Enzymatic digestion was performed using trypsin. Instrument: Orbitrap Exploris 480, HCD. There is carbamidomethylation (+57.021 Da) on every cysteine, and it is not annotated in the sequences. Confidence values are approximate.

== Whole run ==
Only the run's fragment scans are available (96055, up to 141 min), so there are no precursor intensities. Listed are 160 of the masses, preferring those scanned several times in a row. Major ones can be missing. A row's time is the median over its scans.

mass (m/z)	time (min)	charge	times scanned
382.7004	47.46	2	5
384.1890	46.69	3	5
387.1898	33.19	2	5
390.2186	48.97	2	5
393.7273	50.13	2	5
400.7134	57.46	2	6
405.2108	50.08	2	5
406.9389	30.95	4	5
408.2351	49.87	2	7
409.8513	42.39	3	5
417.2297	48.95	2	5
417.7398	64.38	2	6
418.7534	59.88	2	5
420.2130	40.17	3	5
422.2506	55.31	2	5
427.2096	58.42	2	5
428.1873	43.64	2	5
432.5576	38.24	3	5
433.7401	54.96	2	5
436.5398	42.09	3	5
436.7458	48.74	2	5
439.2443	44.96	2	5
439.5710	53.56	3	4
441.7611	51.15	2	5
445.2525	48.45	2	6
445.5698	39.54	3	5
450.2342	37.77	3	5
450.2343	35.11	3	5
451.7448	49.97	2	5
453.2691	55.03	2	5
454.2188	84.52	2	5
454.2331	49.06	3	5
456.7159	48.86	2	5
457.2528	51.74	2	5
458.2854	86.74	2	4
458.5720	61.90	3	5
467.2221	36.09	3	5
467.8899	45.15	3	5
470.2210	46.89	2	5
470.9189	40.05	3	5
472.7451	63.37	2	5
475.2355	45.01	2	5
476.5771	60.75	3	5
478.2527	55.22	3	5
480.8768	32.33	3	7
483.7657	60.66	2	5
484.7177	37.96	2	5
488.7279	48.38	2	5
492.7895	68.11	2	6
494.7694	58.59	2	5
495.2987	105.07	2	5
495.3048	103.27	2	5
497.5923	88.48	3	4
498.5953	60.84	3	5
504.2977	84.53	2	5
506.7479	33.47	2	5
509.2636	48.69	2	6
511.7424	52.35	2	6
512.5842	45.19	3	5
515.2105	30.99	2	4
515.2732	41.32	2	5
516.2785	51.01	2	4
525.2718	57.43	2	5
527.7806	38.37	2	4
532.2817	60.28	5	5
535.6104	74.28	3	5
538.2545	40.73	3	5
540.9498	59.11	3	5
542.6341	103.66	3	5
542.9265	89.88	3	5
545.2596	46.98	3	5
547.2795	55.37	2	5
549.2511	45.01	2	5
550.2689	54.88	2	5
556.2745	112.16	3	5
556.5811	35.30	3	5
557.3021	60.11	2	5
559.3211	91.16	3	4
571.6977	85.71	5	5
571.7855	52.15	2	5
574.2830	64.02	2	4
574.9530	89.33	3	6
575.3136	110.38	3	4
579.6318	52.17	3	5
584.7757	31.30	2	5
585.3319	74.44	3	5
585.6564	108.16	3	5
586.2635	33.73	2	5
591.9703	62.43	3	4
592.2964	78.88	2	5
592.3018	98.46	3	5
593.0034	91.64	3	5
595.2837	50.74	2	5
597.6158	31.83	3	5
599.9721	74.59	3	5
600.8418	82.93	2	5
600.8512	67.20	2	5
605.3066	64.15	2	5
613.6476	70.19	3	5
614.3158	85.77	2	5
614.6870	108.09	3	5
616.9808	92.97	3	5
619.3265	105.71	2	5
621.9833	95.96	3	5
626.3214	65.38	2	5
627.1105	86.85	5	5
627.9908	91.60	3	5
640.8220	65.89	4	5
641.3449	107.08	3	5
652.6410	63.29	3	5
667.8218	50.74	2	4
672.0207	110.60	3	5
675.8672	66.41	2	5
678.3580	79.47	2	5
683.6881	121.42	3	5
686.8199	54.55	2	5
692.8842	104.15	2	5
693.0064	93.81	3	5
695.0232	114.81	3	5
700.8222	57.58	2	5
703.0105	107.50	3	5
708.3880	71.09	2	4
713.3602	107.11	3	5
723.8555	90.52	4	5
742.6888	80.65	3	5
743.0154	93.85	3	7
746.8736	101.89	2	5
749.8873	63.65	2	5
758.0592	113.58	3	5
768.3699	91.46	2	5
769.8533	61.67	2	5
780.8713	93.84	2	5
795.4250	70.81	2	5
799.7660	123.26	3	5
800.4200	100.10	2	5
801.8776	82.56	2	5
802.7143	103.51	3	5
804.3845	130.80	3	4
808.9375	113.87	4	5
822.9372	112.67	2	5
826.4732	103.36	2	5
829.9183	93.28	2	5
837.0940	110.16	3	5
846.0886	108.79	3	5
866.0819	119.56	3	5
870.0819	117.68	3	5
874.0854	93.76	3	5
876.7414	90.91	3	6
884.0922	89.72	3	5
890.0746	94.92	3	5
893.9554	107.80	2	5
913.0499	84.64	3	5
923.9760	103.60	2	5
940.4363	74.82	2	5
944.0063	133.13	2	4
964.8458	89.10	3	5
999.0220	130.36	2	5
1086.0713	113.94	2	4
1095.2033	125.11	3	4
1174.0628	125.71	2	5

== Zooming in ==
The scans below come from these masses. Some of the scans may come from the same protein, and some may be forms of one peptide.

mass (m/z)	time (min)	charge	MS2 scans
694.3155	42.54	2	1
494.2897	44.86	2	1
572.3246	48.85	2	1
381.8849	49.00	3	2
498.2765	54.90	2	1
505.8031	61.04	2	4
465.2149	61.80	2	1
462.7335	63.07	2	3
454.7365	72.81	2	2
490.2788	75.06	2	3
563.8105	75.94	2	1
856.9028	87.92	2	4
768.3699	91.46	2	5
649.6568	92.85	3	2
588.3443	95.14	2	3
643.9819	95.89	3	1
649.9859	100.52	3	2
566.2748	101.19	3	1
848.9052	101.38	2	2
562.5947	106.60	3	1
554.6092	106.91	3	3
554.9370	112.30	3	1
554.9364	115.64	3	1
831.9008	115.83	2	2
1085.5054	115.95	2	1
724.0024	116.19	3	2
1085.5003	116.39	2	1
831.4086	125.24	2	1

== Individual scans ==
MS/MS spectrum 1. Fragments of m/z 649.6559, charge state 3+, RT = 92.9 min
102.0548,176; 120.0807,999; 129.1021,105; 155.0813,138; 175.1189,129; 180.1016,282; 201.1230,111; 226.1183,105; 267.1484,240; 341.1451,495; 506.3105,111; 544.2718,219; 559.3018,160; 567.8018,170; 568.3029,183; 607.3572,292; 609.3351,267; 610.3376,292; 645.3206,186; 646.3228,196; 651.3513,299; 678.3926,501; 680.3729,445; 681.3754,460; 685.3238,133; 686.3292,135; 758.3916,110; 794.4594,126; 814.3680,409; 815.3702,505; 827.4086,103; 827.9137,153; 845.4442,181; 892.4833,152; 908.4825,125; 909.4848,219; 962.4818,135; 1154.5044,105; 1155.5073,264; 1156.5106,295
What each peak is: 175.1189 is y_1; 609.3351 is y_5; 680.3729 is y_6; 908.4825 is y_8; 685.3238 is b_6; 814.3680 is b_7; 1154.5044 is b_11; 102.0548 is a_1; 226.1183 is int(PGA); 341.1451 is int(PGAD); 120.0807 is immonium F
Interpretation: ERVNGEEPGADIASFLSR (prob. 90%)
Protein: Universal stress related protein (RL1868, Q1MI48, Rhizobium johnstonii)

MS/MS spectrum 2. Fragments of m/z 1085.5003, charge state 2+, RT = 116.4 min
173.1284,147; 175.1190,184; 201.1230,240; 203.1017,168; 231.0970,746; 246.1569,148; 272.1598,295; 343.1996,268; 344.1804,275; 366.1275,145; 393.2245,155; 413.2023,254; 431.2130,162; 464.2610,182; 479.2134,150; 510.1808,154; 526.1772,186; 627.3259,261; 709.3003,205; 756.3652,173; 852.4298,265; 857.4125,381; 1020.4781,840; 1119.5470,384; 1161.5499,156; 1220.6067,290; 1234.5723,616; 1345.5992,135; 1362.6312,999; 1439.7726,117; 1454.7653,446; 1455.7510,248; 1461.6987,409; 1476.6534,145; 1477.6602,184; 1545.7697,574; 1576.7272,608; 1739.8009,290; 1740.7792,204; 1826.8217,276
What each peak is: 175.1190 is y_1; 246.1569 is y_2; 393.2245 is y_3; 464.2610 is y_4; 627.3259 is y_5; 756.3652 is y_6; 857.4125 is y_7; 1020.4781 is y_8; 1119.5470 is y_9; 1234.5723 is y_10; 1362.6312 is y_11; 1461.6987 is y_12; 1576.7272 is y_13; 1739.8009 is y_14; 1826.8217 is y_15; 231.0970 is b_2; 344.1804 is b_3; 431.2130 is b_4; 709.3003 is b_6; 1345.5992 is y_11-NH3; 413.2023 is b_4-H2O; 203.1017 is a_2; 173.1284 is int(LS-CO); 201.1230 is int(LS); 366.1275 is int(SYD); 479.2134 is int(LSYD)
Interpretation: TELSYDVQDVYTEYAFAR (prob. 99%)
Protein: Universal stress related protein (RL1868, Q1MI48, Rhizobium johnstonii)

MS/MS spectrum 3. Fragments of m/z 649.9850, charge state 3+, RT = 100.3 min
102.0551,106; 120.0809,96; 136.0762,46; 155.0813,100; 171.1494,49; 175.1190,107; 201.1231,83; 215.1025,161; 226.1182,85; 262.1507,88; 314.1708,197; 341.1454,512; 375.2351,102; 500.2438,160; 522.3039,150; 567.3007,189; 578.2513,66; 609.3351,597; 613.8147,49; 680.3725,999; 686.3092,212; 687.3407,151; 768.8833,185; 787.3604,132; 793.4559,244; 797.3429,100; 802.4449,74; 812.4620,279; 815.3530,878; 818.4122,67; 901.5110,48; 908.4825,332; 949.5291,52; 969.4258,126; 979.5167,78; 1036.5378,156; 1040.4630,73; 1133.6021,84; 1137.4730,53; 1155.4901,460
Relative to scan 1, the neutral mass is about 0.99 Da heavier. Shared peaks include scan 1's y_1, y_5, y_6 and y_8. Shifted by that mass: that scan's b_6 to 686.3092, b_7 to 815.3530, b_11 to 1155.4901.
What each peak is: 175.1190 is y_1; 262.1507 is y_2; 375.2351 is y_3; 522.3039 is y_4; 609.3351 is y_5; 680.3725 is y_6; 793.4559 is y_7; 908.4825 is y_8; 979.5167 is y_9; 1036.5378 is y_10; 1133.6021 is y_11; 567.3007 is y_11++; 500.2438 is b_4; 686.3092 is b_6; 815.3530 is b_7; 969.4258 is b_9; 1040.4630 is b_10; 1155.4901 is b_11; 578.2513 is b_11++; 787.3604 is b_15++; 687.3407 is y_13-H2O++; 797.3429 is b_7-H2O; 1137.4730 is b_11-H2O; 102.0551 is a_1; 155.0813 is int(PG); 201.1231 is int(LS); 215.1025 is int(VN[Deamidated]); 226.1182 is int(PGA); 341.1454 is int(PGAD); 120.0809 is immonium F
Interpretation: ERVN[Deamidated]GEEPGADIASFLSR (prob. 95%)
Protein: Universal stress related protein (RL1868, Q1MI48, Rhizobium johnstonii)

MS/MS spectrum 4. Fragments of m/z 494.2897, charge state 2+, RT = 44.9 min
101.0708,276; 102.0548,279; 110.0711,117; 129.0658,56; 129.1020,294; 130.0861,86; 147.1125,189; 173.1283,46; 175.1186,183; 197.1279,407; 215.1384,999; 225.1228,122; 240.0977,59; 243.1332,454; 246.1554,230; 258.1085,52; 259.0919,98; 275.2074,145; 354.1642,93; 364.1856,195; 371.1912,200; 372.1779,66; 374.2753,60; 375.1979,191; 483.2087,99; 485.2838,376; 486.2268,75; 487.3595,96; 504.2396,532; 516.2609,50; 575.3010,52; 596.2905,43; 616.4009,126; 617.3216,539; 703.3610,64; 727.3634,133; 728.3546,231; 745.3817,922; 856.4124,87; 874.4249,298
What each peak is: 147.1125 is y_1; 275.2074 is y_2; 374.2753 is y_3; 487.3595 is y_4; 616.4009 is y_5; 243.1332 is b_2; 372.1779 is b_3; 129.1020 is y_1-H2O; 130.0861 is y_1-NH3; 225.1228 is b_2-H2O; 354.1642 is b_3-H2O; 483.2087 is b_4-H2O; 596.2905 is b_5-H2O; 102.0548 is a_1; 215.1384 is a_2; 485.2838 is parent-H2O++
Interpretation: EIEELVKK (prob. 99%)
Protein: Universal stress related protein (RL1868, Q1MI48, Rhizobium johnstonii)

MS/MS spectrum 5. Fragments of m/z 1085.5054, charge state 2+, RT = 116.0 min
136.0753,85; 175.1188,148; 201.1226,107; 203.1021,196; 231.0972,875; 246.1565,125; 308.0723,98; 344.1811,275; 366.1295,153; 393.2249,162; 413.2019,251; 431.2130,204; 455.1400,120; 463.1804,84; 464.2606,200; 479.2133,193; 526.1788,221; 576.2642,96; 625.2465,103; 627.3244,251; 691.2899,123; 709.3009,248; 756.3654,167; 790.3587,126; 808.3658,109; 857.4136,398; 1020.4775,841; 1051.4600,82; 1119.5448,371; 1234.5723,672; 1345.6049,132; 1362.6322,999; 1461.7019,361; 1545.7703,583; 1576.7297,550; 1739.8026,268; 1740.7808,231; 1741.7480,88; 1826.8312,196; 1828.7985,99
The same precursor as scan 2 and at about the same time. Shared peaks include scan 2's y_8, y_9, y_10, y_11, y_12, y_13, y_14 and y_15.
What each peak is: 175.1188 is y_1; 246.1565 is y_2; 393.2249 is y_3; 464.2606 is y_4; 627.3244 is y_5; 756.3654 is y_6; 857.4136 is y_7; 1020.4775 is y_8; 1119.5448 is y_9; 1234.5723 is y_10; 1362.6322 is y_11; 1461.7019 is y_12; 1576.7297 is y_13; 1739.8026 is y_14; 1826.8312 is y_15; 231.0972 is b_2; 344.1811 is b_3; 431.2130 is b_4; 709.3009 is b_6; 808.3658 is b_7; 1051.4600 is b_9; 1345.6049 is y_11-NH3; 413.2019 is b_4-H2O; 576.2642 is b_5-H2O; 691.2899 is b_6-H2O; 790.3587 is b_7-H2O; 203.1021 is a_2; 201.1226 is int(LS); 366.1295 is int(SYD); 479.2133 is int(LSYD); 136.0753 is immonium Y
Interpretation: TELSYDVQDVYTEYAFAR (prob. 99%)
Protein: Universal stress related protein (RL1868, Q1MI48, Rhizobium johnstonii)

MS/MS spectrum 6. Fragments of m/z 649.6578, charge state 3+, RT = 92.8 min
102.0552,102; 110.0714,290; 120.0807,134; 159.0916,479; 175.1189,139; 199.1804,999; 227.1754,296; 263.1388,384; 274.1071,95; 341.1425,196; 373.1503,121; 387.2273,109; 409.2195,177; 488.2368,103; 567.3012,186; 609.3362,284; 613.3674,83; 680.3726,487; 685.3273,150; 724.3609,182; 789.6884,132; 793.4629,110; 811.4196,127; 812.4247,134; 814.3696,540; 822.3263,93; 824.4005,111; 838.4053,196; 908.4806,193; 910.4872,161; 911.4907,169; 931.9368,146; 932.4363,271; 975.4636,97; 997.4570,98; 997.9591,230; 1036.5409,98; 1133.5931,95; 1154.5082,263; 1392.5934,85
The same precursor as scan 1 and at about the same time. The peaks in common include that scan's b_6, b_7, b_11, y_1, y_5, y_6 and y_8.
What each peak is: 175.1189 is y_1; 609.3362 is y_5; 680.3726 is y_6; 793.4629 is y_7; 908.4806 is y_8; 1036.5409 is y_10; 1133.5931 is y_11; 567.3012 is y_11++; 685.3273 is b_6; 814.3696 is b_7; 1154.5082 is b_11; 102.0552 is a_1; 120.0807 is immonium F
Interpretation: ERVNGEEPGADIASFLSR (prob. 90%)
Protein: Universal stress related protein (RL1868, Q1MI48, Rhizobium johnstonii)
Probably mixed in: LIADWMTDGRTEIDHNSIDYAR/4 at m/z 648.81, with 227.1754 is b_2; 409.2195 is y_3; 724.3609 is y_6; 838.4053 is y_7; 975.4636 is y_8

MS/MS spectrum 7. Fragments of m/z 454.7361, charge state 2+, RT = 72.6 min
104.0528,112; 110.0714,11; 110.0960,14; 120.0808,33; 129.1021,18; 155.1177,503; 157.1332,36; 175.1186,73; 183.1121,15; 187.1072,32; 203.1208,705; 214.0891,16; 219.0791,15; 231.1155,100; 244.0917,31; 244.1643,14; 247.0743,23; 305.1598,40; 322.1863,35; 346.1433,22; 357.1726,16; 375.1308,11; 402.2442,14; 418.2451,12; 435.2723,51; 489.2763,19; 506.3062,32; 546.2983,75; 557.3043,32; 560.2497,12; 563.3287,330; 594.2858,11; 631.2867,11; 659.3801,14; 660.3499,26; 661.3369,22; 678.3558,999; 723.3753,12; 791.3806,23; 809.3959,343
What each peak is: 175.1186 is y_1; 322.1863 is y_2; 435.2723 is y_3; 506.3062 is y_4; 563.3287 is y_5; 678.3558 is y_6; 809.3959 is y_7; 231.1155 is b_2; 346.1433 is b_3; 305.1598 is y_2-NH3; 418.2451 is y_3-NH3; 489.2763 is y_4-NH3; 546.2983 is y_5-NH3; 660.3499 is y_6-H2O; 791.3806 is y_7-H2O; 203.1208 is a_2; 219.0791 is int(MD-CO); 244.0917 is int(DGA); 247.0743 is int(MD); 375.1308 is int(MDGA); 104.0528 is immonium M; 120.0808 is immonium F
Interpretation: VMDGALFR (prob. 99%)
Protein: Universal stress related protein (RL1868, Q1MI48, Rhizobium johnstonii)

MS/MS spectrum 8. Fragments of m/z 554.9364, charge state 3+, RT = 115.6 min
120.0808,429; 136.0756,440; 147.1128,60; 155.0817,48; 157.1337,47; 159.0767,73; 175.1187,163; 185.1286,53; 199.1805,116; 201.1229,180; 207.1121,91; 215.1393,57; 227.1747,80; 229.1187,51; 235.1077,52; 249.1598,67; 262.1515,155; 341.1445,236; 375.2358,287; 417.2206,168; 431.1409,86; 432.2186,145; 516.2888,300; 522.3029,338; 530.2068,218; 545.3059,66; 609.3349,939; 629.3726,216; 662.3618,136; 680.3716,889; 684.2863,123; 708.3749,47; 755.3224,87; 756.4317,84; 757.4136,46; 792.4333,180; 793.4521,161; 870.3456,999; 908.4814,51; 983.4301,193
Relative to scan 3, the neutral mass is about 285.15 Da lighter. Recurring here: scan 3's y_1, y_2, y_3, y_4, y_5, y_6, y_7 and y_8. Moved by the same mass: that scan's b_7 to 530.2068 (b_5 here), b_9 to 684.2863 (b_7 here), b_10 to 755.3224 (b_8 here), b_11 to 870.3456 (b_9 here).
What each peak is: 175.1187 is y_1; 262.1515 is y_2; 375.2358 is y_3; 522.3029 is y_4; 609.3349 is y_5; 680.3716 is y_6; 793.4521 is y_7; 908.4814 is y_8; 530.2068 is b_5; 684.2863 is b_7; 755.3224 is b_8; 870.3456 is b_9; 983.4301 is b_10; 662.3618 is y_6-H2O; 155.0817 is int(PG); 157.1337 is int(IA-CO); 159.0767 is int(AS); 185.1286 is int(IA); 201.1229 is int(LS); 207.1121 is int(SF-CO); 229.1187 is int(DI); 235.1077 is int(SF); 341.1445 is int(PGAD); 431.1409 is int(N[Deamidated]GEE); 120.0808 is immonium F
Interpretation: VN[Deamidated]GEEPGADIASFLSR (prob. 95%)
Protein: Universal stress related protein (RL1868, Q1MI48, Rhizobium johnstonii)

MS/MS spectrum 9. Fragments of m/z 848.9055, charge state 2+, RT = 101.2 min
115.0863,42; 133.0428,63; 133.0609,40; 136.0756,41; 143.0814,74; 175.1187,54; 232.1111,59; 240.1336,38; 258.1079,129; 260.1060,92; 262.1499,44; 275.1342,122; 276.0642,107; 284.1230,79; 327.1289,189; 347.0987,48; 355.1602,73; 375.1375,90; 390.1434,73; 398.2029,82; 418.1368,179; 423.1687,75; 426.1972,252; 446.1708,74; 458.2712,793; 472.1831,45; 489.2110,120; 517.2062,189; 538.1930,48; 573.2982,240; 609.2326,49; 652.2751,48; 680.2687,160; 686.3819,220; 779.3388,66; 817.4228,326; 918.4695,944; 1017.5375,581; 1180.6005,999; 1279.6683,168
What each peak is: 175.1187 is y_1; 262.1499 is y_2; 458.2712 is y_4; 573.2982 is y_5; 686.3819 is y_6; 817.4228 is y_7; 918.4695 is y_8; 1017.5375 is y_9; 1180.6005 is y_10; 1279.6683 is y_11; 143.0814 is b_2; 258.1079 is b_3; 418.1368 is b_4; 517.2062 is b_5; 680.2687 is b_6; 779.3388 is b_7; 115.0863 is a_2; 390.1434 is a_4; 489.2110 is a_5; 652.2751 is a_6; 232.1111 is int(CV-CO); 260.1060 is int(CV); 276.0642 is int(DC); 347.0987 is int(ADC); 423.1687 is int(CVY); 446.1708 is int(ADCV); 538.1930 is int(DCVY); 133.0428 is immonium C(cam); 136.0756 is immonium Y
Interpretation: AADCVYVTMIDPVSR (prob. 99%)
Protein: Universal stress related protein (RL1868, Q1MI48, Rhizobium johnstonii)

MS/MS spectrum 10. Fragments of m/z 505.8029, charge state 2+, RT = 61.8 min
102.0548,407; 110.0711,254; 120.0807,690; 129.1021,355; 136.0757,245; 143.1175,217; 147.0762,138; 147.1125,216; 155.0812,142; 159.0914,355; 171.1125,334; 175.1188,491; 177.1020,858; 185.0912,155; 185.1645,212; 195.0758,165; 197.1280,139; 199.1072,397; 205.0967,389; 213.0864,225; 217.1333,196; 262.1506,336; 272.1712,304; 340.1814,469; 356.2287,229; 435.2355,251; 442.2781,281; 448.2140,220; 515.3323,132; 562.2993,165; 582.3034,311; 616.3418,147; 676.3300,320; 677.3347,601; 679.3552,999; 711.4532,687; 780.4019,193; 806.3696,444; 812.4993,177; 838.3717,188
What each peak is: 175.1188 is y_1; 515.3323 is y_4; 711.4532 is y_6; 356.2287 is y_6++; 812.4993 is y_7; 199.1072 is b_2; 171.1125 is a_2
Interpretation: TPTPVIINR (prob. 99%)
Protein: Universal stress related protein (RL1868, Q1MI48, Rhizobium johnstonii)

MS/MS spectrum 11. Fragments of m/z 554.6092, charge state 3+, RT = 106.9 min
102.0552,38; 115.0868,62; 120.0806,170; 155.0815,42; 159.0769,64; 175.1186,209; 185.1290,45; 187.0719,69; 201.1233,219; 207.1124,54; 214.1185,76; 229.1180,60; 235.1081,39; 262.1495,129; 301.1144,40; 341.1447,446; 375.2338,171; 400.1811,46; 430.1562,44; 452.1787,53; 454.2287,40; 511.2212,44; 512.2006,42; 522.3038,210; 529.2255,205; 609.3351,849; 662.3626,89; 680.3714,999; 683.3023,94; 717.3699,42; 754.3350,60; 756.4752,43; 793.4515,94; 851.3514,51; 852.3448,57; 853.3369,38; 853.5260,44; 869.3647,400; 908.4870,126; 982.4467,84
Relative to scan 8, this peptide measures about 0.98 Da lighter. Recurring here: scan 8's y_1, y_2, y_3, y_4, y_5, y_6, y_7 and y_8. Moved by the same mass: that scan's b_5 to 529.2255, b_7 to 683.3023, b_8 to 754.3350, b_9 to 869.3647, b_10 to 982.4467.
What each peak is: 175.1186 is y_1; 262.1495 is y_2; 375.2338 is y_3; 522.3038 is y_4; 609.3351 is y_5; 680.3714 is y_6; 793.4515 is y_7; 908.4870 is y_8; 214.1185 is b_2; 400.1811 is b_4; 529.2255 is b_5; 683.3023 is b_7; 754.3350 is b_8; 869.3647 is b_9; 982.4467 is b_10; 662.3626 is y_6-H2O; 512.2006 is b_5-NH3; 851.3514 is b_9-H2O; 852.3448 is b_9-NH3; 155.0815 is int(PG); 159.0769 is int(AS); 185.1290 is int(IA); 187.0719 is int(GE); 201.1233 is int(LS); 207.1124 is int(SF-CO); 229.1180 is int(DI); 235.1081 is int(SF); 301.1144 is int(NGE); 341.1447 is int(PGAD); 430.1562 is int(NGEE); 454.2287 is int(PGADI); 102.0552 is immonium E; 120.0806 is immonium F
Interpretation: VNGEEPGADIASFLSR (prob. 99%)
Protein: Universal stress related protein (RL1868, Q1MI48, Rhizobium johnstonii)

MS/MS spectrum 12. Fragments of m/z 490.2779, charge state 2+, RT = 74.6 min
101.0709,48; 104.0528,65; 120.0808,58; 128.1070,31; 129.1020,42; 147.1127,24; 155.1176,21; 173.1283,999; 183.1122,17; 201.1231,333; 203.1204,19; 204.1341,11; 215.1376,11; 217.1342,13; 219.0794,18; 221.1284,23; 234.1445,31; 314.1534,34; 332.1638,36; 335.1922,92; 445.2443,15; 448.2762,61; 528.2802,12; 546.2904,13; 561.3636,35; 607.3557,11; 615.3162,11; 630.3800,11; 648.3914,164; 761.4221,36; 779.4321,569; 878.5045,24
What each peak is: 147.1127 is y_1; 234.1445 is y_2; 335.1922 is y_3; 448.2762 is y_4; 561.3636 is y_5; 648.3914 is y_6; 779.4321 is y_7; 878.5045 is y_8; 201.1231 is b_2; 332.1638 is b_3; 129.1020 is y_1-H2O; 630.3800 is y_6-H2O; 761.4221 is y_7-H2O; 183.1122 is b_2-H2O; 314.1534 is b_3-H2O; 173.1283 is a_2; 215.1376 is int(LT); 219.0794 is int(MS); 445.2443 is int(MSIL); 104.0528 is immonium M
Interpretation: TVMSILTSK (prob. 99%)
Protein: Universal stress related protein (RL1868, Q1MI48, Rhizobium johnstonii)

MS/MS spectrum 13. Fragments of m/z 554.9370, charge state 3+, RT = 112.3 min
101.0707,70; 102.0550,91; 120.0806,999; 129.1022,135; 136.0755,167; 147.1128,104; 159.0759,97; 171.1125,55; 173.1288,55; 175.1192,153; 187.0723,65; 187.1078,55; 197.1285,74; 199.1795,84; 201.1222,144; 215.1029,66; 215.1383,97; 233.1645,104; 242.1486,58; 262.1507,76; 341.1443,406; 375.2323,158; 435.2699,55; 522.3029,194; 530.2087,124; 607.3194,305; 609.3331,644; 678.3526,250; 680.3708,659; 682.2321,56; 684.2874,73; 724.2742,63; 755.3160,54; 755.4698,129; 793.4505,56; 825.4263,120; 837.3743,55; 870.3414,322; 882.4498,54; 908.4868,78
Same precursor as scan 8, but 3 min earlier. Shared peaks include that scan's y_1, y_2, y_3, y_4, y_5, y_6, y_7 and y_8.
What each peak is: 175.1192 is y_1; 262.1507 is y_2; 375.2323 is y_3; 522.3029 is y_4; 609.3331 is y_5; 680.3708 is y_6; 793.4505 is y_7; 908.4868 is y_8; 215.1029 is b_2; 530.2087 is b_5; 684.2874 is b_7; 755.3160 is b_8; 870.3414 is b_9; 187.1078 is a_2; 159.0759 is int(AS); 173.1288 is int(LS-CO); 187.0723 is int(GE); 201.1222 is int(LS); 341.1443 is int(PGAD); 102.0550 is immonium E; 120.0806 is immonium F
Interpretation: VN[Deamidated]GEEPGADIASFLSR (prob. 98%)
Protein: Universal stress related protein (RL1868, Q1MI48, Rhizobium johnstonii)

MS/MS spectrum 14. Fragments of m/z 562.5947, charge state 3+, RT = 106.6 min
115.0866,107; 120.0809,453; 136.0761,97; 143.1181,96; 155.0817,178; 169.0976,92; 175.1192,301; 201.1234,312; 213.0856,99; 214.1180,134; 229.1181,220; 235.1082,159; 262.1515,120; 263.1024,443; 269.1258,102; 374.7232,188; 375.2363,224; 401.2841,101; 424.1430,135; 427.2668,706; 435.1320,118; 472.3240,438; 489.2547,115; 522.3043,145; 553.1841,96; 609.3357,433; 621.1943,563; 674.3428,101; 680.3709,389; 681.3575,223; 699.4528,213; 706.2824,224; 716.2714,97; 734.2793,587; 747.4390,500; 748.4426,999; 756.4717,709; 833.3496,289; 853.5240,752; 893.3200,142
Against scan 11, this peptide measures about 23.96 Da heavier. Shared peaks include that scan's b_2, y_1, y_2, y_3, y_4, y_5 and y_6. Shifted by that mass: that scan's b_4 to 424.1430, b_5 to 553.1841, b_9 to 893.3200.
What each peak is: 175.1192 is y_1; 262.1515 is y_2; 375.2363 is y_3; 522.3043 is y_4; 609.3357 is y_5; 680.3709 is y_6; 214.1180 is b_2; 424.1430 is b_4; 553.1841 is b_5; 893.3200 is b_9; 120.0809 is immonium F
Interpretation: VNGEEPGADIASFLSR with an aluminium ion in place of three protons (+23.958 Da) (unlocalised) (prob. 90%)
Protein: Universal stress related protein (RL1868, Q1MI48, Rhizobium johnstonii)

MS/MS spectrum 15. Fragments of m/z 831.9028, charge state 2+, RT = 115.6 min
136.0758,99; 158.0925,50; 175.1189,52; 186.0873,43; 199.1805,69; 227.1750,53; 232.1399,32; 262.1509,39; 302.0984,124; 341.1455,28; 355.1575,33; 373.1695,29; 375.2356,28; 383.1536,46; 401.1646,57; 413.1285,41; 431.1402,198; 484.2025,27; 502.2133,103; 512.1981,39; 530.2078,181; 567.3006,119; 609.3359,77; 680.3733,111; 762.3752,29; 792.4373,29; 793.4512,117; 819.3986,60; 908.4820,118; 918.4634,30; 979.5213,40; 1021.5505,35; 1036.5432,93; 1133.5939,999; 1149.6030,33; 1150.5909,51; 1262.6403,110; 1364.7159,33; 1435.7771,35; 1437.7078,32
The same neutral mass as scan 13, in a different charge state, but 3 min later. Recurring here: scan 13's b_5, y_1, y_2, y_3, y_5, y_6, y_7 and y_8.
What each peak is: 175.1189 is y_1; 262.1509 is y_2; 375.2356 is y_3; 609.3359 is y_5; 680.3733 is y_6; 793.4512 is y_7; 908.4820 is y_8; 979.5213 is y_9; 1036.5432 is y_10; 1133.5939 is y_11; 567.3006 is y_11++; 1262.6403 is y_12; 401.1646 is b_4; 530.2078 is b_5; 158.0925 is y_1-NH3; 383.1536 is b_4-H2O; 512.1981 is b_5-H2O; 373.1695 is a_4; 502.2133 is a_5; 302.0984 is int(N[Deamidated]GE); 341.1455 is int(PGAD); 431.1402 is int(N[Deamidated]GEE)
Interpretation: VN[Deamidated]GEEPGADIASFLSR (prob. 95%)
Protein: Universal stress related protein (RL1868, Q1MI48, Rhizobium johnstonii)

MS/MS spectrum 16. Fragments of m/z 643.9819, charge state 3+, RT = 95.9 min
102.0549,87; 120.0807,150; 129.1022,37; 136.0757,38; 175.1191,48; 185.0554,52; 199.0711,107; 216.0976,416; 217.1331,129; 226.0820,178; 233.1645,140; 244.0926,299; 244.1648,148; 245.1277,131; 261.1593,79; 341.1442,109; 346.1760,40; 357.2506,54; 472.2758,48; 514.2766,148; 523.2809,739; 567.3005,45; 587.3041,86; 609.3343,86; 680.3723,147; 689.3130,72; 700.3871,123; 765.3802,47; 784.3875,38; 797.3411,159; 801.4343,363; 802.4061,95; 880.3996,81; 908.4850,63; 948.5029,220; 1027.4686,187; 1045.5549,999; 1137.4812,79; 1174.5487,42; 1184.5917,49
What each peak is: 175.1191 is y_1; 609.3343 is y_5; 680.3723 is y_6; 908.4850 is y_8; 567.3005 is y_11++; 797.3411 is b_7; 1137.4812 is b_11; 245.1277 is y_2-NH3; 102.0549 is a_1; 120.0807 is immonium F
Interpretation: ERVN[Ammonia-loss]GEEPGADIASFLSR (prob. 35%)
Protein: Universal stress related protein (RL1868, Q1MI48, Rhizobium johnstonii), if the peptide is right

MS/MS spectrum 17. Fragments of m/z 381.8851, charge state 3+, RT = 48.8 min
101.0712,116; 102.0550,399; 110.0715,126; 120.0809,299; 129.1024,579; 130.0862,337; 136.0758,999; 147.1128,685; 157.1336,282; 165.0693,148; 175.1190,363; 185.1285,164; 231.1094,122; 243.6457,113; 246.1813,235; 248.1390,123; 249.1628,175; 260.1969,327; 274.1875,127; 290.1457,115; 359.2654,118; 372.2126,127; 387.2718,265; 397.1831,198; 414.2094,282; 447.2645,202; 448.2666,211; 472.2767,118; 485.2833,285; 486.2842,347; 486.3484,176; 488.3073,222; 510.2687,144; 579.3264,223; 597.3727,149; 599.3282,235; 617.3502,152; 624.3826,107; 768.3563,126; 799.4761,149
What each peak is: 147.1128 is y_1; 246.1813 is y_2; 359.2654 is y_3; 488.3073 is y_4; 617.3502 is y_5; 414.2094 is b_3; 129.1024 is y_1-H2O; 130.0862 is y_1-NH3; 397.1831 is b_3-NH3; 510.2687 is b_4-NH3; 768.3563 is b_6-NH3; 101.0712 is a_1; 102.0550 is immonium E
Interpretation: QREIEELVK (prob. 99%)
Protein: Universal stress related protein (RL1868, Q1MI48, Rhizobium johnstonii)

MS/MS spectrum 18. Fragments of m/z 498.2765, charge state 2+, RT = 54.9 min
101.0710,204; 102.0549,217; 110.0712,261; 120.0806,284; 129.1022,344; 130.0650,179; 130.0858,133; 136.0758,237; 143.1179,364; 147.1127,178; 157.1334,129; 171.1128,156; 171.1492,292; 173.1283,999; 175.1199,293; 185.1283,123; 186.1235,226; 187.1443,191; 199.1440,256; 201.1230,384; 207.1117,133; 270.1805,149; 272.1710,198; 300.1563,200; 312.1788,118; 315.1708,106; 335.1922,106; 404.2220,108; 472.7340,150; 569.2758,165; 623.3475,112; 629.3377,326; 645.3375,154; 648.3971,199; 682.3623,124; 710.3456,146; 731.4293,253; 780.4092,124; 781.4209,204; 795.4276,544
Compared with scan 12, this peptide measures about 16.00 Da heavier. Shared peaks include that scan's b_2, y_1, y_3 and y_6. Shifted by that mass: scan 12's y_7 to 795.4276.
What each peak is: 147.1127 is y_1; 335.1922 is y_3; 648.3971 is y_6; 795.4276 is y_7; 201.1230 is b_2; 129.1022 is y_1-H2O; 130.0858 is y_1-NH3; 731.4293 is y_7-CH4SO; 173.1283 is a_2
Interpretation: TVM[Oxidation]SILTSK (prob. 99%)
Protein: Universal stress related protein (RL1868, Q1MI48, Rhizobium johnstonii)

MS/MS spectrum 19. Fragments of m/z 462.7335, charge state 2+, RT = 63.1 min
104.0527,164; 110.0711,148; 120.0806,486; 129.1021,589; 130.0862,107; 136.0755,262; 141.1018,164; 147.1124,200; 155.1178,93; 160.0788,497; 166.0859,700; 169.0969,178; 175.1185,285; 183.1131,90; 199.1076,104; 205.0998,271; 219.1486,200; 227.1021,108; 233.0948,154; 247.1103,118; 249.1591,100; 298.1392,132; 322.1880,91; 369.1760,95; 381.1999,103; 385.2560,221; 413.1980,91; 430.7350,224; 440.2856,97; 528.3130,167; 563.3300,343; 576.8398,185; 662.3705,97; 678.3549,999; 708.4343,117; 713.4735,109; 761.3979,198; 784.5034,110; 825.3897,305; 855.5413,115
Against scan 7, the neutral mass is about 15.99 Da heavier. Shared peaks include scan 7's y_1, y_2, y_5 and y_6. Moved by the same mass: that scan's b_2 to 247.1103, y_7 to 825.3897.
What each peak is: 175.1185 is y_1; 322.1880 is y_2; 563.3300 is y_5; 678.3549 is y_6; 825.3897 is y_7; 413.1980 is y_7++; 247.1103 is b_2; 381.1999 is y_7-CH4SO++; 183.1131 is b_2-CH4SO; 298.1392 is b_3-CH4SO; 430.7350 is parent-CH4SO++; 104.0527 is immonium M; 120.0806 is immonium F
Interpretation: VM[Oxidation]DGALFR (prob. 99%)
Protein: Universal stress related protein (RL1868, Q1MI48, Rhizobium johnstonii)

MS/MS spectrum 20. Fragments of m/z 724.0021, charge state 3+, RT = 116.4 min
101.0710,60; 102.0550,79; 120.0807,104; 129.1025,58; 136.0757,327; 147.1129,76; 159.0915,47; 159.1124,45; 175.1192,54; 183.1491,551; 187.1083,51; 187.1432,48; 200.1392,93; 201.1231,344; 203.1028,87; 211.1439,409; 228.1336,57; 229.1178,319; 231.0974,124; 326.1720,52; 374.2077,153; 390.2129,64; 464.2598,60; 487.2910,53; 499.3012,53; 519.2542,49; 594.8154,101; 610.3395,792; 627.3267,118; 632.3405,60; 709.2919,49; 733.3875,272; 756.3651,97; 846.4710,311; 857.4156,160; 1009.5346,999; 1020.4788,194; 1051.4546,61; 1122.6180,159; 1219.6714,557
The same neutral mass as scan 2, at another charge and at about the same time. Recurring here: that scan's b_2, b_6, y_1, y_4, y_5, y_6, y_7 and y_8.
What each peak is: 175.1192 is y_1; 464.2598 is y_4; 627.3267 is y_5; 756.3651 is y_6; 857.4156 is y_7; 1020.4788 is y_8; 231.0974 is b_2; 709.2919 is b_6; 1051.4546 is b_9; 326.1720 is b_3-H2O; 203.1028 is a_2; 101.0710 is immonium Q; 102.0550 is immonium E; 120.0807 is immonium F; 136.0757 is immonium Y
Interpretation: TELSYDVQDVYTEYAFAR (prob. 99%)
Protein: Universal stress related protein (RL1868, Q1MI48, Rhizobium johnstonii)
Probably mixed in: VEPIYITLEGWK/2 at m/z 724.40, with 147.1129 is y_1; 229.1178 is b_2; 390.2129 is y_3; 519.2542 is y_4; 632.3405 is y_5; 733.3875 is y_6; 846.4710 is y_7; 1009.5346 is y_8; 1122.6180 is y_9; 1219.6714 is y_10

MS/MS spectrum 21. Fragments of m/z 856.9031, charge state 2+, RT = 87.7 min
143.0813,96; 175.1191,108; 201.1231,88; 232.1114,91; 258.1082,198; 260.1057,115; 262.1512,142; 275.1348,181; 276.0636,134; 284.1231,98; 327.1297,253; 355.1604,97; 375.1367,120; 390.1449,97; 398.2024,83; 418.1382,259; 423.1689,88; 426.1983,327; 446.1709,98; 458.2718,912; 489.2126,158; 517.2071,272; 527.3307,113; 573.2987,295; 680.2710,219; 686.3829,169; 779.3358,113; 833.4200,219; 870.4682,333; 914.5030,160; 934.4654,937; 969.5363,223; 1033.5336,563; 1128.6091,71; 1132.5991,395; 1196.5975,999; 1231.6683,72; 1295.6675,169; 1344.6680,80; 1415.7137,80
Compared with scan 9, this peptide measures about 16.00 Da heavier. The peaks in common include that scan's b_5, b_6, b_7, y_1, y_2, y_4, y_5 and y_6. Shifted by that mass: that scan's y_7 to 833.4200, y_8 to 934.4654, y_9 to 1033.5336, y_10 to 1196.5975, y_11 to 1295.6675.
What each peak is: 175.1191 is y_1; 262.1512 is y_2; 458.2718 is y_4; 573.2987 is y_5; 686.3829 is y_6; 833.4200 is y_7; 934.4654 is y_8; 1033.5336 is y_9; 1196.5975 is y_10; 1295.6675 is y_11; 143.0813 is b_2; 258.1082 is b_3; 418.1382 is b_4; 517.2071 is b_5; 680.2710 is b_6; 779.3358 is b_7; 870.4682 is y_8-CH4SO; 969.5363 is y_9-CH4SO; 1132.5991 is y_10-CH4SO; 1231.6683 is y_11-CH4SO; 390.1449 is a_4; 489.2126 is a_5; 201.1231 is int(VT); 232.1114 is int(CV-CO); 260.1057 is int(CV); 276.0636 is int(DC); 423.1689 is int(CVY); 446.1709 is int(ADCV)
Interpretation: AADCVYVTM[Oxidation]IDPVSR (prob. 99%)
Protein: Universal stress related protein (RL1868, Q1MI48, Rhizobium johnstonii)

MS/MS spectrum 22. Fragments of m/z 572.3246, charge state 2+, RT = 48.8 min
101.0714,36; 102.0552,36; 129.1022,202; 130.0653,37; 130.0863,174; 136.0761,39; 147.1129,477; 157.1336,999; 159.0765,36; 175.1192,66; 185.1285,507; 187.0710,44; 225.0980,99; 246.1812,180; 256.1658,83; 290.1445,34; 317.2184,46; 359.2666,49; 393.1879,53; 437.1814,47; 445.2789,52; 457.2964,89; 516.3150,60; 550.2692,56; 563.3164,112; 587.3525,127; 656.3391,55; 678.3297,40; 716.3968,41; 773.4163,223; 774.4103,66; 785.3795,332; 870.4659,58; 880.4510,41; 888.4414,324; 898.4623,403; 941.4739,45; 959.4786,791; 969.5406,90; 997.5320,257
The same neutral mass as scan 17, at another charge and at about the same time. Recurring here: that scan's y_1, y_2 and y_3.
What each peak is: 147.1129 is y_1; 246.1812 is y_2; 359.2666 is y_3; 656.3391 is b_5; 785.3795 is b_6; 898.4623 is b_7; 997.5320 is b_8; 129.1022 is y_1-H2O; 130.0863 is y_1-NH3; 880.4510 is b_7-H2O; 101.0714 is a_1; 870.4659 is a_7; 969.5406 is a_8; 563.3164 is parent-H2O++; 102.0552 is immonium E
Interpretation: QREIEELVK (prob. 98%)
Protein: Universal stress related protein (RL1868, Q1MI48, Rhizobium johnstonii)
Probably mixed in: AIADGEAAQGIK/2 at m/z 572.30, with 185.1285 is b_2; 256.1658 is b_3; 317.2184 is y_3; 445.2789 is y_4; 516.3150 is y_5; 587.3525 is y_6; 716.3968 is y_7; 773.4163 is y_8; 888.4414 is y_9; 959.4786 is y_10

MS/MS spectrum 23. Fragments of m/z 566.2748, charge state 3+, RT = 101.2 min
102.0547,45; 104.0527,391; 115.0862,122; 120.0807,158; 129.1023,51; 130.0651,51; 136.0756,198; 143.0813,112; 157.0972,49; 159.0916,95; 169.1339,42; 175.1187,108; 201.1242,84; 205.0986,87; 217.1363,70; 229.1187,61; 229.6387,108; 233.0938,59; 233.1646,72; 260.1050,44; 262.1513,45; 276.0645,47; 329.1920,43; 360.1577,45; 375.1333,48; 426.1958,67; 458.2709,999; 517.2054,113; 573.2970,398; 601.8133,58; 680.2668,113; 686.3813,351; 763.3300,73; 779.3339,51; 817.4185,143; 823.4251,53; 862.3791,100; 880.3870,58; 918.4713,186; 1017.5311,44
The same neutral mass as scan 9, in a different charge state and at about the same time. Shared peaks include scan 9's y_1, y_2, y_4, y_5, y_6, y_7, y_8 and y_9.
What each peak is: 175.1187 is y_1; 262.1513 is y_2; 458.2709 is y_4; 229.6387 is y_4++; 573.2970 is y_5; 686.3813 is y_6; 817.4185 is y_7; 918.4713 is y_8; 1017.5311 is y_9; 143.0813 is b_2; 517.2054 is b_5; 680.2668 is b_6; 779.3339 is b_7; 880.3870 is b_8; 862.3791 is b_8-H2O; 115.0862 is a_2; 201.1242 is int(VT); 205.0986 is int(TM-CO); 229.1187 is int(ID); 233.0938 is int(TM); 260.1050 is int(CV); 276.0645 is int(DC); 360.1577 is int(MID); 375.1333 is int(DCV); 104.0527 is immonium M; 136.0756 is immonium Y
Interpretation: AADCVYVTMIDPVSR (prob. 99%)
Protein: Universal stress related protein (RL1868, Q1MI48, Rhizobium johnstonii)

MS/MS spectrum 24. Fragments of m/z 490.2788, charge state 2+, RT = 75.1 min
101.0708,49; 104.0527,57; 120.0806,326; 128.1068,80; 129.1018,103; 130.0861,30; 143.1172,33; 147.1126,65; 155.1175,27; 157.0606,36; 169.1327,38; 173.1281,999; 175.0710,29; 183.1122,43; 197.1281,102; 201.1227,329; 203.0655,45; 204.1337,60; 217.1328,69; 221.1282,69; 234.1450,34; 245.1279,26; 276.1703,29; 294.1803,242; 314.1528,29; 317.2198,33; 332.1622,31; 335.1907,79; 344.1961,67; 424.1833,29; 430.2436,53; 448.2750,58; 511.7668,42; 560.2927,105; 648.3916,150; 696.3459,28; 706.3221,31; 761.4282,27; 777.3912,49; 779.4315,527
Same precursor as scan 12 and at about the same time. Recurring here: scan 12's b_2, b_3, y_1, y_2, y_3, y_4, y_6 and y_7.
What each peak is: 147.1126 is y_1; 234.1450 is y_2; 335.1907 is y_3; 448.2750 is y_4; 648.3916 is y_6; 779.4315 is y_7; 201.1227 is b_2; 332.1622 is b_3; 129.1018 is y_1-H2O; 130.0861 is y_1-NH3; 183.1122 is b_2-H2O; 314.1528 is b_3-H2O; 173.1281 is a_2; 104.0527 is immonium M
Interpretation: TVMSILTSK (prob. 99%)
Protein: Universal stress related protein (RL1868, Q1MI48, Rhizobium johnstonii)

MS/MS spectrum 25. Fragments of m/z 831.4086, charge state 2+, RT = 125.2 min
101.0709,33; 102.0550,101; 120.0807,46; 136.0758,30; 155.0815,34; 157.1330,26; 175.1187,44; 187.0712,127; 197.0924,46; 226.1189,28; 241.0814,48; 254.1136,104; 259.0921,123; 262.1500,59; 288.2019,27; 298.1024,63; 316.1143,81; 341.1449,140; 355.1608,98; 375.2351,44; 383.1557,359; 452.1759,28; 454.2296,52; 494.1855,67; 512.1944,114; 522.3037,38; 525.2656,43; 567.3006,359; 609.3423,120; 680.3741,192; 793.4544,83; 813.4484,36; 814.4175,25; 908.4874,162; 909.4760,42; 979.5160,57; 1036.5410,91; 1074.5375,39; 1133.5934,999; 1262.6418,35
Same neutral mass as scan 11, in a different charge state, but 18 min later. The peaks in common include scan 11's y_1, y_2, y_3, y_4, y_5, y_6, y_7 and y_8.
What each peak is: 175.1187 is y_1; 262.1500 is y_2; 375.2351 is y_3; 522.3037 is y_4; 609.3423 is y_5; 680.3741 is y_6; 793.4544 is y_7; 908.4874 is y_8; 979.5160 is y_9; 1036.5410 is y_10; 1133.5934 is y_11; 567.3006 is y_11++; 1262.6418 is y_12; 197.0924 is b_2-NH3; 254.1136 is b_3-NH3; 383.1557 is b_4-NH3; 512.1944 is b_5-NH3; 155.0815 is int(PG); 187.0712 is int(GE); 226.1189 is int(PGA); 241.0814 is int(EE-H2O); 259.0921 is int(EE); 298.1024 is int(GEE-H2O); 316.1143 is int(GEE); 341.1449 is int(PGAD); 355.1608 is int(EPGA); 454.2296 is int(PGADI); 525.2656 is int(PGADIA); 102.0550 is immonium E; 120.0807 is immonium F
Interpretation: VNGEEPGADIASFLSR (prob. 99%)
Protein: Universal stress related protein (RL1868, Q1MI48, Rhizobium johnstonii)

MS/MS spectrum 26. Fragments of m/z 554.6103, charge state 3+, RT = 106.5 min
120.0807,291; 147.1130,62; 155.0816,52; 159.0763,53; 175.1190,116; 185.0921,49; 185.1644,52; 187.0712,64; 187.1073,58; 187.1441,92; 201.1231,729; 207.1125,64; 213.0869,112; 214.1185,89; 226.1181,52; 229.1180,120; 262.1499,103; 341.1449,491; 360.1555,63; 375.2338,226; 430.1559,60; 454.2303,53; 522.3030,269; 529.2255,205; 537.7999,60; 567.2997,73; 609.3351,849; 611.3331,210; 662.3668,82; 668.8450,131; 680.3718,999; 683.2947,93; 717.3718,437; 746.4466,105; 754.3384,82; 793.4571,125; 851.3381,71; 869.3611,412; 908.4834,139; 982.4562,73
The same precursor as scan 11 and at about the same time. Shared peaks include scan 11's y_1, y_2, y_3, y_4, y_5, y_6, y_7 and y_8.
What each peak is: 175.1190 is y_1; 262.1499 is y_2; 375.2338 is y_3; 522.3030 is y_4; 609.3351 is y_5; 680.3718 is y_6; 793.4571 is y_7; 908.4834 is y_8; 567.2997 is y_11++; 214.1185 is b_2; 529.2255 is b_5; 683.2947 is b_7; 754.3384 is b_8; 869.3611 is b_9; 982.4562 is b_10; 662.3668 is y_6-H2O; 155.0816 is int(PG); 159.0763 is int(AS); 187.0712 is int(GE); 201.1231 is int(LS); 226.1181 is int(PGA); 229.1180 is int(DI); 341.1449 is int(PGAD); 430.1559 is int(NGEE); 454.2303 is int(PGADI); 120.0807 is immonium F
Interpretation: VNGEEPGADIASFLSR (prob. 99%)
Protein: Universal stress related protein (RL1868, Q1MI48, Rhizobium johnstonii)

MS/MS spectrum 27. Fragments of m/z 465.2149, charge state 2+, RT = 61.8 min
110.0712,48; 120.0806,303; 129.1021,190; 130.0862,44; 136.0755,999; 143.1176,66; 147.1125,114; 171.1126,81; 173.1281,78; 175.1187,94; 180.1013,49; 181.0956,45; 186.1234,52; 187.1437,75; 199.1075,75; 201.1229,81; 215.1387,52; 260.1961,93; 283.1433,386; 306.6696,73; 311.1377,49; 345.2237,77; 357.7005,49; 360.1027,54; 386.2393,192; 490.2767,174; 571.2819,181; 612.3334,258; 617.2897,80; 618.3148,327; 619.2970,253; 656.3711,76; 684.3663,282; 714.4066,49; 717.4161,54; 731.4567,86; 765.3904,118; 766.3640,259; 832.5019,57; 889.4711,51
What each peak is: 147.1125 is y_1; 260.1961 is y_2; 619.2970 is y_5; 766.3640 is y_6; 311.1377 is b_2; 129.1021 is y_1-H2O; 130.0862 is y_1-NH3; 283.1433 is a_2; 360.1027 is int(DED); 120.0806 is immonium F; 136.0755 is immonium Y
Interpretation: YFDEDLK (prob. 99%)
Protein: Universal stress related protein (RL1868, Q1MI48, Rhizobium johnstonii)

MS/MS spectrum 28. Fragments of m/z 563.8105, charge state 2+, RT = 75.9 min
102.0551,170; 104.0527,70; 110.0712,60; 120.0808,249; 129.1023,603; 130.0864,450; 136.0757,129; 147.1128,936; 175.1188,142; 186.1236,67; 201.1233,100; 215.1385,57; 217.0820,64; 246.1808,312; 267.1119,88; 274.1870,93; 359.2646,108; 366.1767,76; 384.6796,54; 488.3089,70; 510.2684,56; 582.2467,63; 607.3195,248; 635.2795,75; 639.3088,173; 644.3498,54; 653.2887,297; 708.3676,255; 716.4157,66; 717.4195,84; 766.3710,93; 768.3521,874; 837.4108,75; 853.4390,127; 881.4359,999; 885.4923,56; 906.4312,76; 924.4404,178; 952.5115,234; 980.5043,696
Relative to scan 17, this peptide measures about 17.03 Da lighter. Recurring here: scan 17's y_1, y_2, y_3 and y_4.
What each peak is: 147.1128 is y_1; 246.1808 is y_2; 359.2646 is y_3; 488.3089 is y_4; 510.2684 is b_4; 639.3088 is b_5; 768.3521 is b_6; 384.6796 is b_6++; 881.4359 is b_7; 980.5043 is b_8; 129.1023 is y_1-H2O; 130.0864 is y_1-NH3; 853.4390 is a_7; 952.5115 is a_8; 102.0551 is immonium E
Interpretation: [Gln->pyro-Glu]-QREIEELVK (prob. 99%)
Protein: Universal stress related protein (RL1868, Q1MI48, Rhizobium johnstonii)
Probably mixed in: EHVTDAISETGFEVR/3 at m/z 563.94, with 175.1188 is y_1; 274.1870 is y_2; 366.1767 is b_3; 607.3195 is y_5; 653.2887 is b_6; 708.3676 is y_6; 766.3710 is b_7; 837.4108 is y_7; 924.4404 is y_8

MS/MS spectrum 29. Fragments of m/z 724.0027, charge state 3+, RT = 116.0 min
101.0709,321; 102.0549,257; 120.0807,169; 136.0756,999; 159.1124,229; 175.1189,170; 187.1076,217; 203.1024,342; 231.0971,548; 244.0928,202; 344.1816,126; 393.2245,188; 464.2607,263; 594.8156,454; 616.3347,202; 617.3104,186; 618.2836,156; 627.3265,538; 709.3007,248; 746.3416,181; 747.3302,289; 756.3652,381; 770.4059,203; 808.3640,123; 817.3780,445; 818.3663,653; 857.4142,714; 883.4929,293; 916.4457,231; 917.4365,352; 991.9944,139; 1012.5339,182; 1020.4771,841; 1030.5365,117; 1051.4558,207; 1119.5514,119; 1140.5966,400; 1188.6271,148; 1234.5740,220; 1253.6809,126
Same neutral mass as scan 2, at another charge and at about the same time. Shared peaks include that scan's y_3, y_4, y_5, y_6, y_7, y_8, y_9 and y_10.
What each peak is: 175.1189 is y_1; 393.2245 is y_3; 464.2607 is y_4; 627.3265 is y_5; 756.3652 is y_6; 857.4142 is y_7; 1020.4771 is y_8; 1119.5514 is y_9; 1234.5740 is y_10; 231.0971 is b_2; 344.1816 is b_3; 709.3007 is b_6; 808.3640 is b_7; 1051.4558 is b_9; 203.1024 is a_2; 244.0928 is int(QD); 101.0709 is immonium Q; 102.0549 is immonium E; 120.0807 is immonium F; 136.0756 is immonium Y
Interpretation: TELSYDVQDVYTEYAFAR (prob. 99%)
Protein: Universal stress related protein (RL1868, Q1MI48, Rhizobium johnstonii)

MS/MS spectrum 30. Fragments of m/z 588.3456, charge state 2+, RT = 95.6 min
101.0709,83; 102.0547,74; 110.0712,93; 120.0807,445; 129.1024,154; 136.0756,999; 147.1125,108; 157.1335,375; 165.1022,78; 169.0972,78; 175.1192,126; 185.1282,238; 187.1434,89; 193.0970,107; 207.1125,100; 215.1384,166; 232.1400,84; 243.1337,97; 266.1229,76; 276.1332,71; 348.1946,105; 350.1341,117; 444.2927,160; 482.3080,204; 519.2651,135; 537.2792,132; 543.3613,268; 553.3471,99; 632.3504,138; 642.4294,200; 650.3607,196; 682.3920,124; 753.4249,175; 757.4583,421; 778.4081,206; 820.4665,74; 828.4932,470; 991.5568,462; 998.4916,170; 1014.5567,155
What each peak is: 175.1192 is y_1; 232.1400 is y_2; 444.2927 is y_4; 543.3613 is y_5; 642.4294 is y_6; 757.4583 is y_7; 828.4932 is y_8; 991.5568 is y_9; 185.1282 is b_2; 348.1946 is b_3; 157.1335 is a_2; 350.1341 is int(YAD); 136.0756 is immonium Y
Interpretation: ALYADVVLVGR (prob. 99%)
Protein: Universal stress related protein (RL1868, Q1MI48, Rhizobium johnstonii)
Probably mixed in: HQVATLLGYGNFAELK/3 at m/z 587.65, with 147.1125 is y_1; 266.1229 is b_2; 537.2792 is b_5; 650.3607 is b_6; 778.4081 is y_7; 820.4665 is b_8; 998.4916 is y_9

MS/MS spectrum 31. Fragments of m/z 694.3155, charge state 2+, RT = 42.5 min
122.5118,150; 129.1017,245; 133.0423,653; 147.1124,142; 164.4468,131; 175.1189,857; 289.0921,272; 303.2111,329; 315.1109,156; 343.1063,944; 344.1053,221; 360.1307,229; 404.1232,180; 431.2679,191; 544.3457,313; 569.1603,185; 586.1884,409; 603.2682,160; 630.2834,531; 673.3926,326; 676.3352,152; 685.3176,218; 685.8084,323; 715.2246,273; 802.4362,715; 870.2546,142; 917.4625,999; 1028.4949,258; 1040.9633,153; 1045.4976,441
What each peak is: 175.1189 is y_1; 303.2111 is y_2; 431.2679 is y_3; 544.3457 is y_4; 673.3926 is y_5; 802.4362 is y_6; 917.4625 is y_7; 343.1063 is b_3; 586.1884 is b_5; 715.2246 is b_6; 1028.4949 is y_8-NH3; 630.2834 is y_10-NH3++; 569.1603 is b_5-NH3; 315.1109 is a_3; 289.0921 is int(CQ); 360.1307 is int(ACQ); 404.1232 is int(CQD); 133.0423 is immonium C(cam)
Interpretation: [Gln->pyro-Glu]-QACQDEELQKR (prob. 99%)
Protein: Universal stress related protein (RL1868, Q1MI48, Rhizobium johnstonii)

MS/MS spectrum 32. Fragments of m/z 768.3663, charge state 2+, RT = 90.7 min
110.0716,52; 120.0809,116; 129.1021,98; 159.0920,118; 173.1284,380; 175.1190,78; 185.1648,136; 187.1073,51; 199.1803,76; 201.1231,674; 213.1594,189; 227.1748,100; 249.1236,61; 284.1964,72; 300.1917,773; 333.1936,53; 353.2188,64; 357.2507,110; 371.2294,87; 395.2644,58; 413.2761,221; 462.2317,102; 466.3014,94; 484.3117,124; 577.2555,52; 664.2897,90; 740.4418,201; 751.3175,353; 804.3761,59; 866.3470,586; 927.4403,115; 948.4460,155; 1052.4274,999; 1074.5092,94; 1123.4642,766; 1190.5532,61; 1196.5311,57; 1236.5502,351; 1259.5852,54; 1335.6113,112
What each peak is: 175.1190 is y_1; 462.2317 is y_4; 577.2555 is y_5; 664.2897 is y_6; 751.3175 is y_7; 866.3470 is y_8; 1052.4274 is y_9; 1123.4642 is y_10; 1236.5502 is y_11; 1335.6113 is y_12; 201.1231 is b_2; 300.1917 is b_3; 413.2761 is b_4; 484.3117 is b_5; 1074.5092 is b_10; 395.2644 is b_4-H2O; 466.3014 is b_5-H2O; 173.1284 is a_2; 185.1648 is int(IV-CO); 213.1594 is int(IV); 284.1964 is int(VLA); 159.0920 is immonium W
Interpretation: SIVLAWDSSDEASR (prob. 99%)
Protein: Universal stress related protein (RL1868, Q1MI48, Rhizobium johnstonii)

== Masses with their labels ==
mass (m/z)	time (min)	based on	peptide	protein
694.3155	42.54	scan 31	[Gln->pyro-Glu]-QACQDEELQKR	Universal stress related protein (Q1MI48)
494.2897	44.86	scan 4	EIEELVKK	Universal stress related protein (Q1MI48)
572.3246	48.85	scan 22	QREIEELVK	Universal stress related protein (Q1MI48)
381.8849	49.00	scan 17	QREIEELVK	Universal stress related protein (Q1MI48)
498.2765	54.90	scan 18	TVM[Oxidation]SILTSK	Universal stress related protein (Q1MI48)
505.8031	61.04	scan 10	TPTPVIINR	Universal stress related protein (Q1MI48)
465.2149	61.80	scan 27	YFDEDLK	Universal stress related protein (Q1MI48)
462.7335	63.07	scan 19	VM[Oxidation]DGALFR	Universal stress related protein (Q1MI48)
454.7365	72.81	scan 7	VMDGALFR	Universal stress related protein (Q1MI48)
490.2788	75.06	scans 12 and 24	TVMSILTSK	Universal stress related protein (Q1MI48)
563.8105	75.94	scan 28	[Gln->pyro-Glu]-QREIEELVK	Universal stress related protein (Q1MI48)
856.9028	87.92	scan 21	AADCVYVTM[Oxidation]IDPVSR	Universal stress related protein (Q1MI48)
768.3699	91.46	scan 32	SIVLAWDSSDEASR	Universal stress related protein (Q1MI48)
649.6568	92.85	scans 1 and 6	ERVNGEEPGADIASFLSR	Universal stress related protein (Q1MI48)
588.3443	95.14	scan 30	ALYADVVLVGR	Universal stress related protein (Q1MI48)
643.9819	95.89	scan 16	ERVN[Ammonia-loss]GEEPGADIASFLSR (only a guess)	Universal stress related protein (Q1MI48), if the peptide is right
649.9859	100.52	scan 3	ERVN[Deamidated]GEEPGADIASFLSR	Universal stress related protein (Q1MI48)
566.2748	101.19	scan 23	AADCVYVTMIDPVSR	Universal stress related protein (Q1MI48)
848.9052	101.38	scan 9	AADCVYVTMIDPVSR	Universal stress related protein (Q1MI48)
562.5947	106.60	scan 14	VNGEEPGADIASFLSR with an aluminium ion in place of three protons (+23.958 Da); the site is not settled	Universal stress related protein (Q1MI48)
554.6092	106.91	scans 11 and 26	VNGEEPGADIASFLSR	Universal stress related protein (Q1MI48)
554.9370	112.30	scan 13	VN[Deamidated]GEEPGADIASFLSR	Universal stress related protein (Q1MI48)
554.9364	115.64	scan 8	VN[Deamidated]GEEPGADIASFLSR	Universal stress related protein (Q1MI48)
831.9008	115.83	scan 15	VN[Deamidated]GEEPGADIASFLSR	Universal stress related protein (Q1MI48)
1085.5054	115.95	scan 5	TELSYDVQDVYTEYAFAR	Universal stress related protein (Q1MI48)
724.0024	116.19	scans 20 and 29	TELSYDVQDVYTEYAFAR	Universal stress related protein (Q1MI48)
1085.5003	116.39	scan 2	TELSYDVQDVYTEYAFAR	Universal stress related protein (Q1MI48)
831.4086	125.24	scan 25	VNGEEPGADIASFLSR	Universal stress related protein (Q1MI48)

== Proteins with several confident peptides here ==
- Scans 1, 2, 3, 4, 5, 6, 7, 8, 9, 10, 11, 12, 13, 14, 15, 17, 18, 19, 20, 21, 22, 23, 24, 25, 26, 27, 28, 29, 30, 31 and 32: 13 peptides of Universal stress related protein (RL1868, Q1MI48, Rhizobium johnstonii). These scans cover residues 5-20, 61-70, 81-98, 105-143, 154-167 and 178-210 of its 277 residues. Scan 16 may belong here too.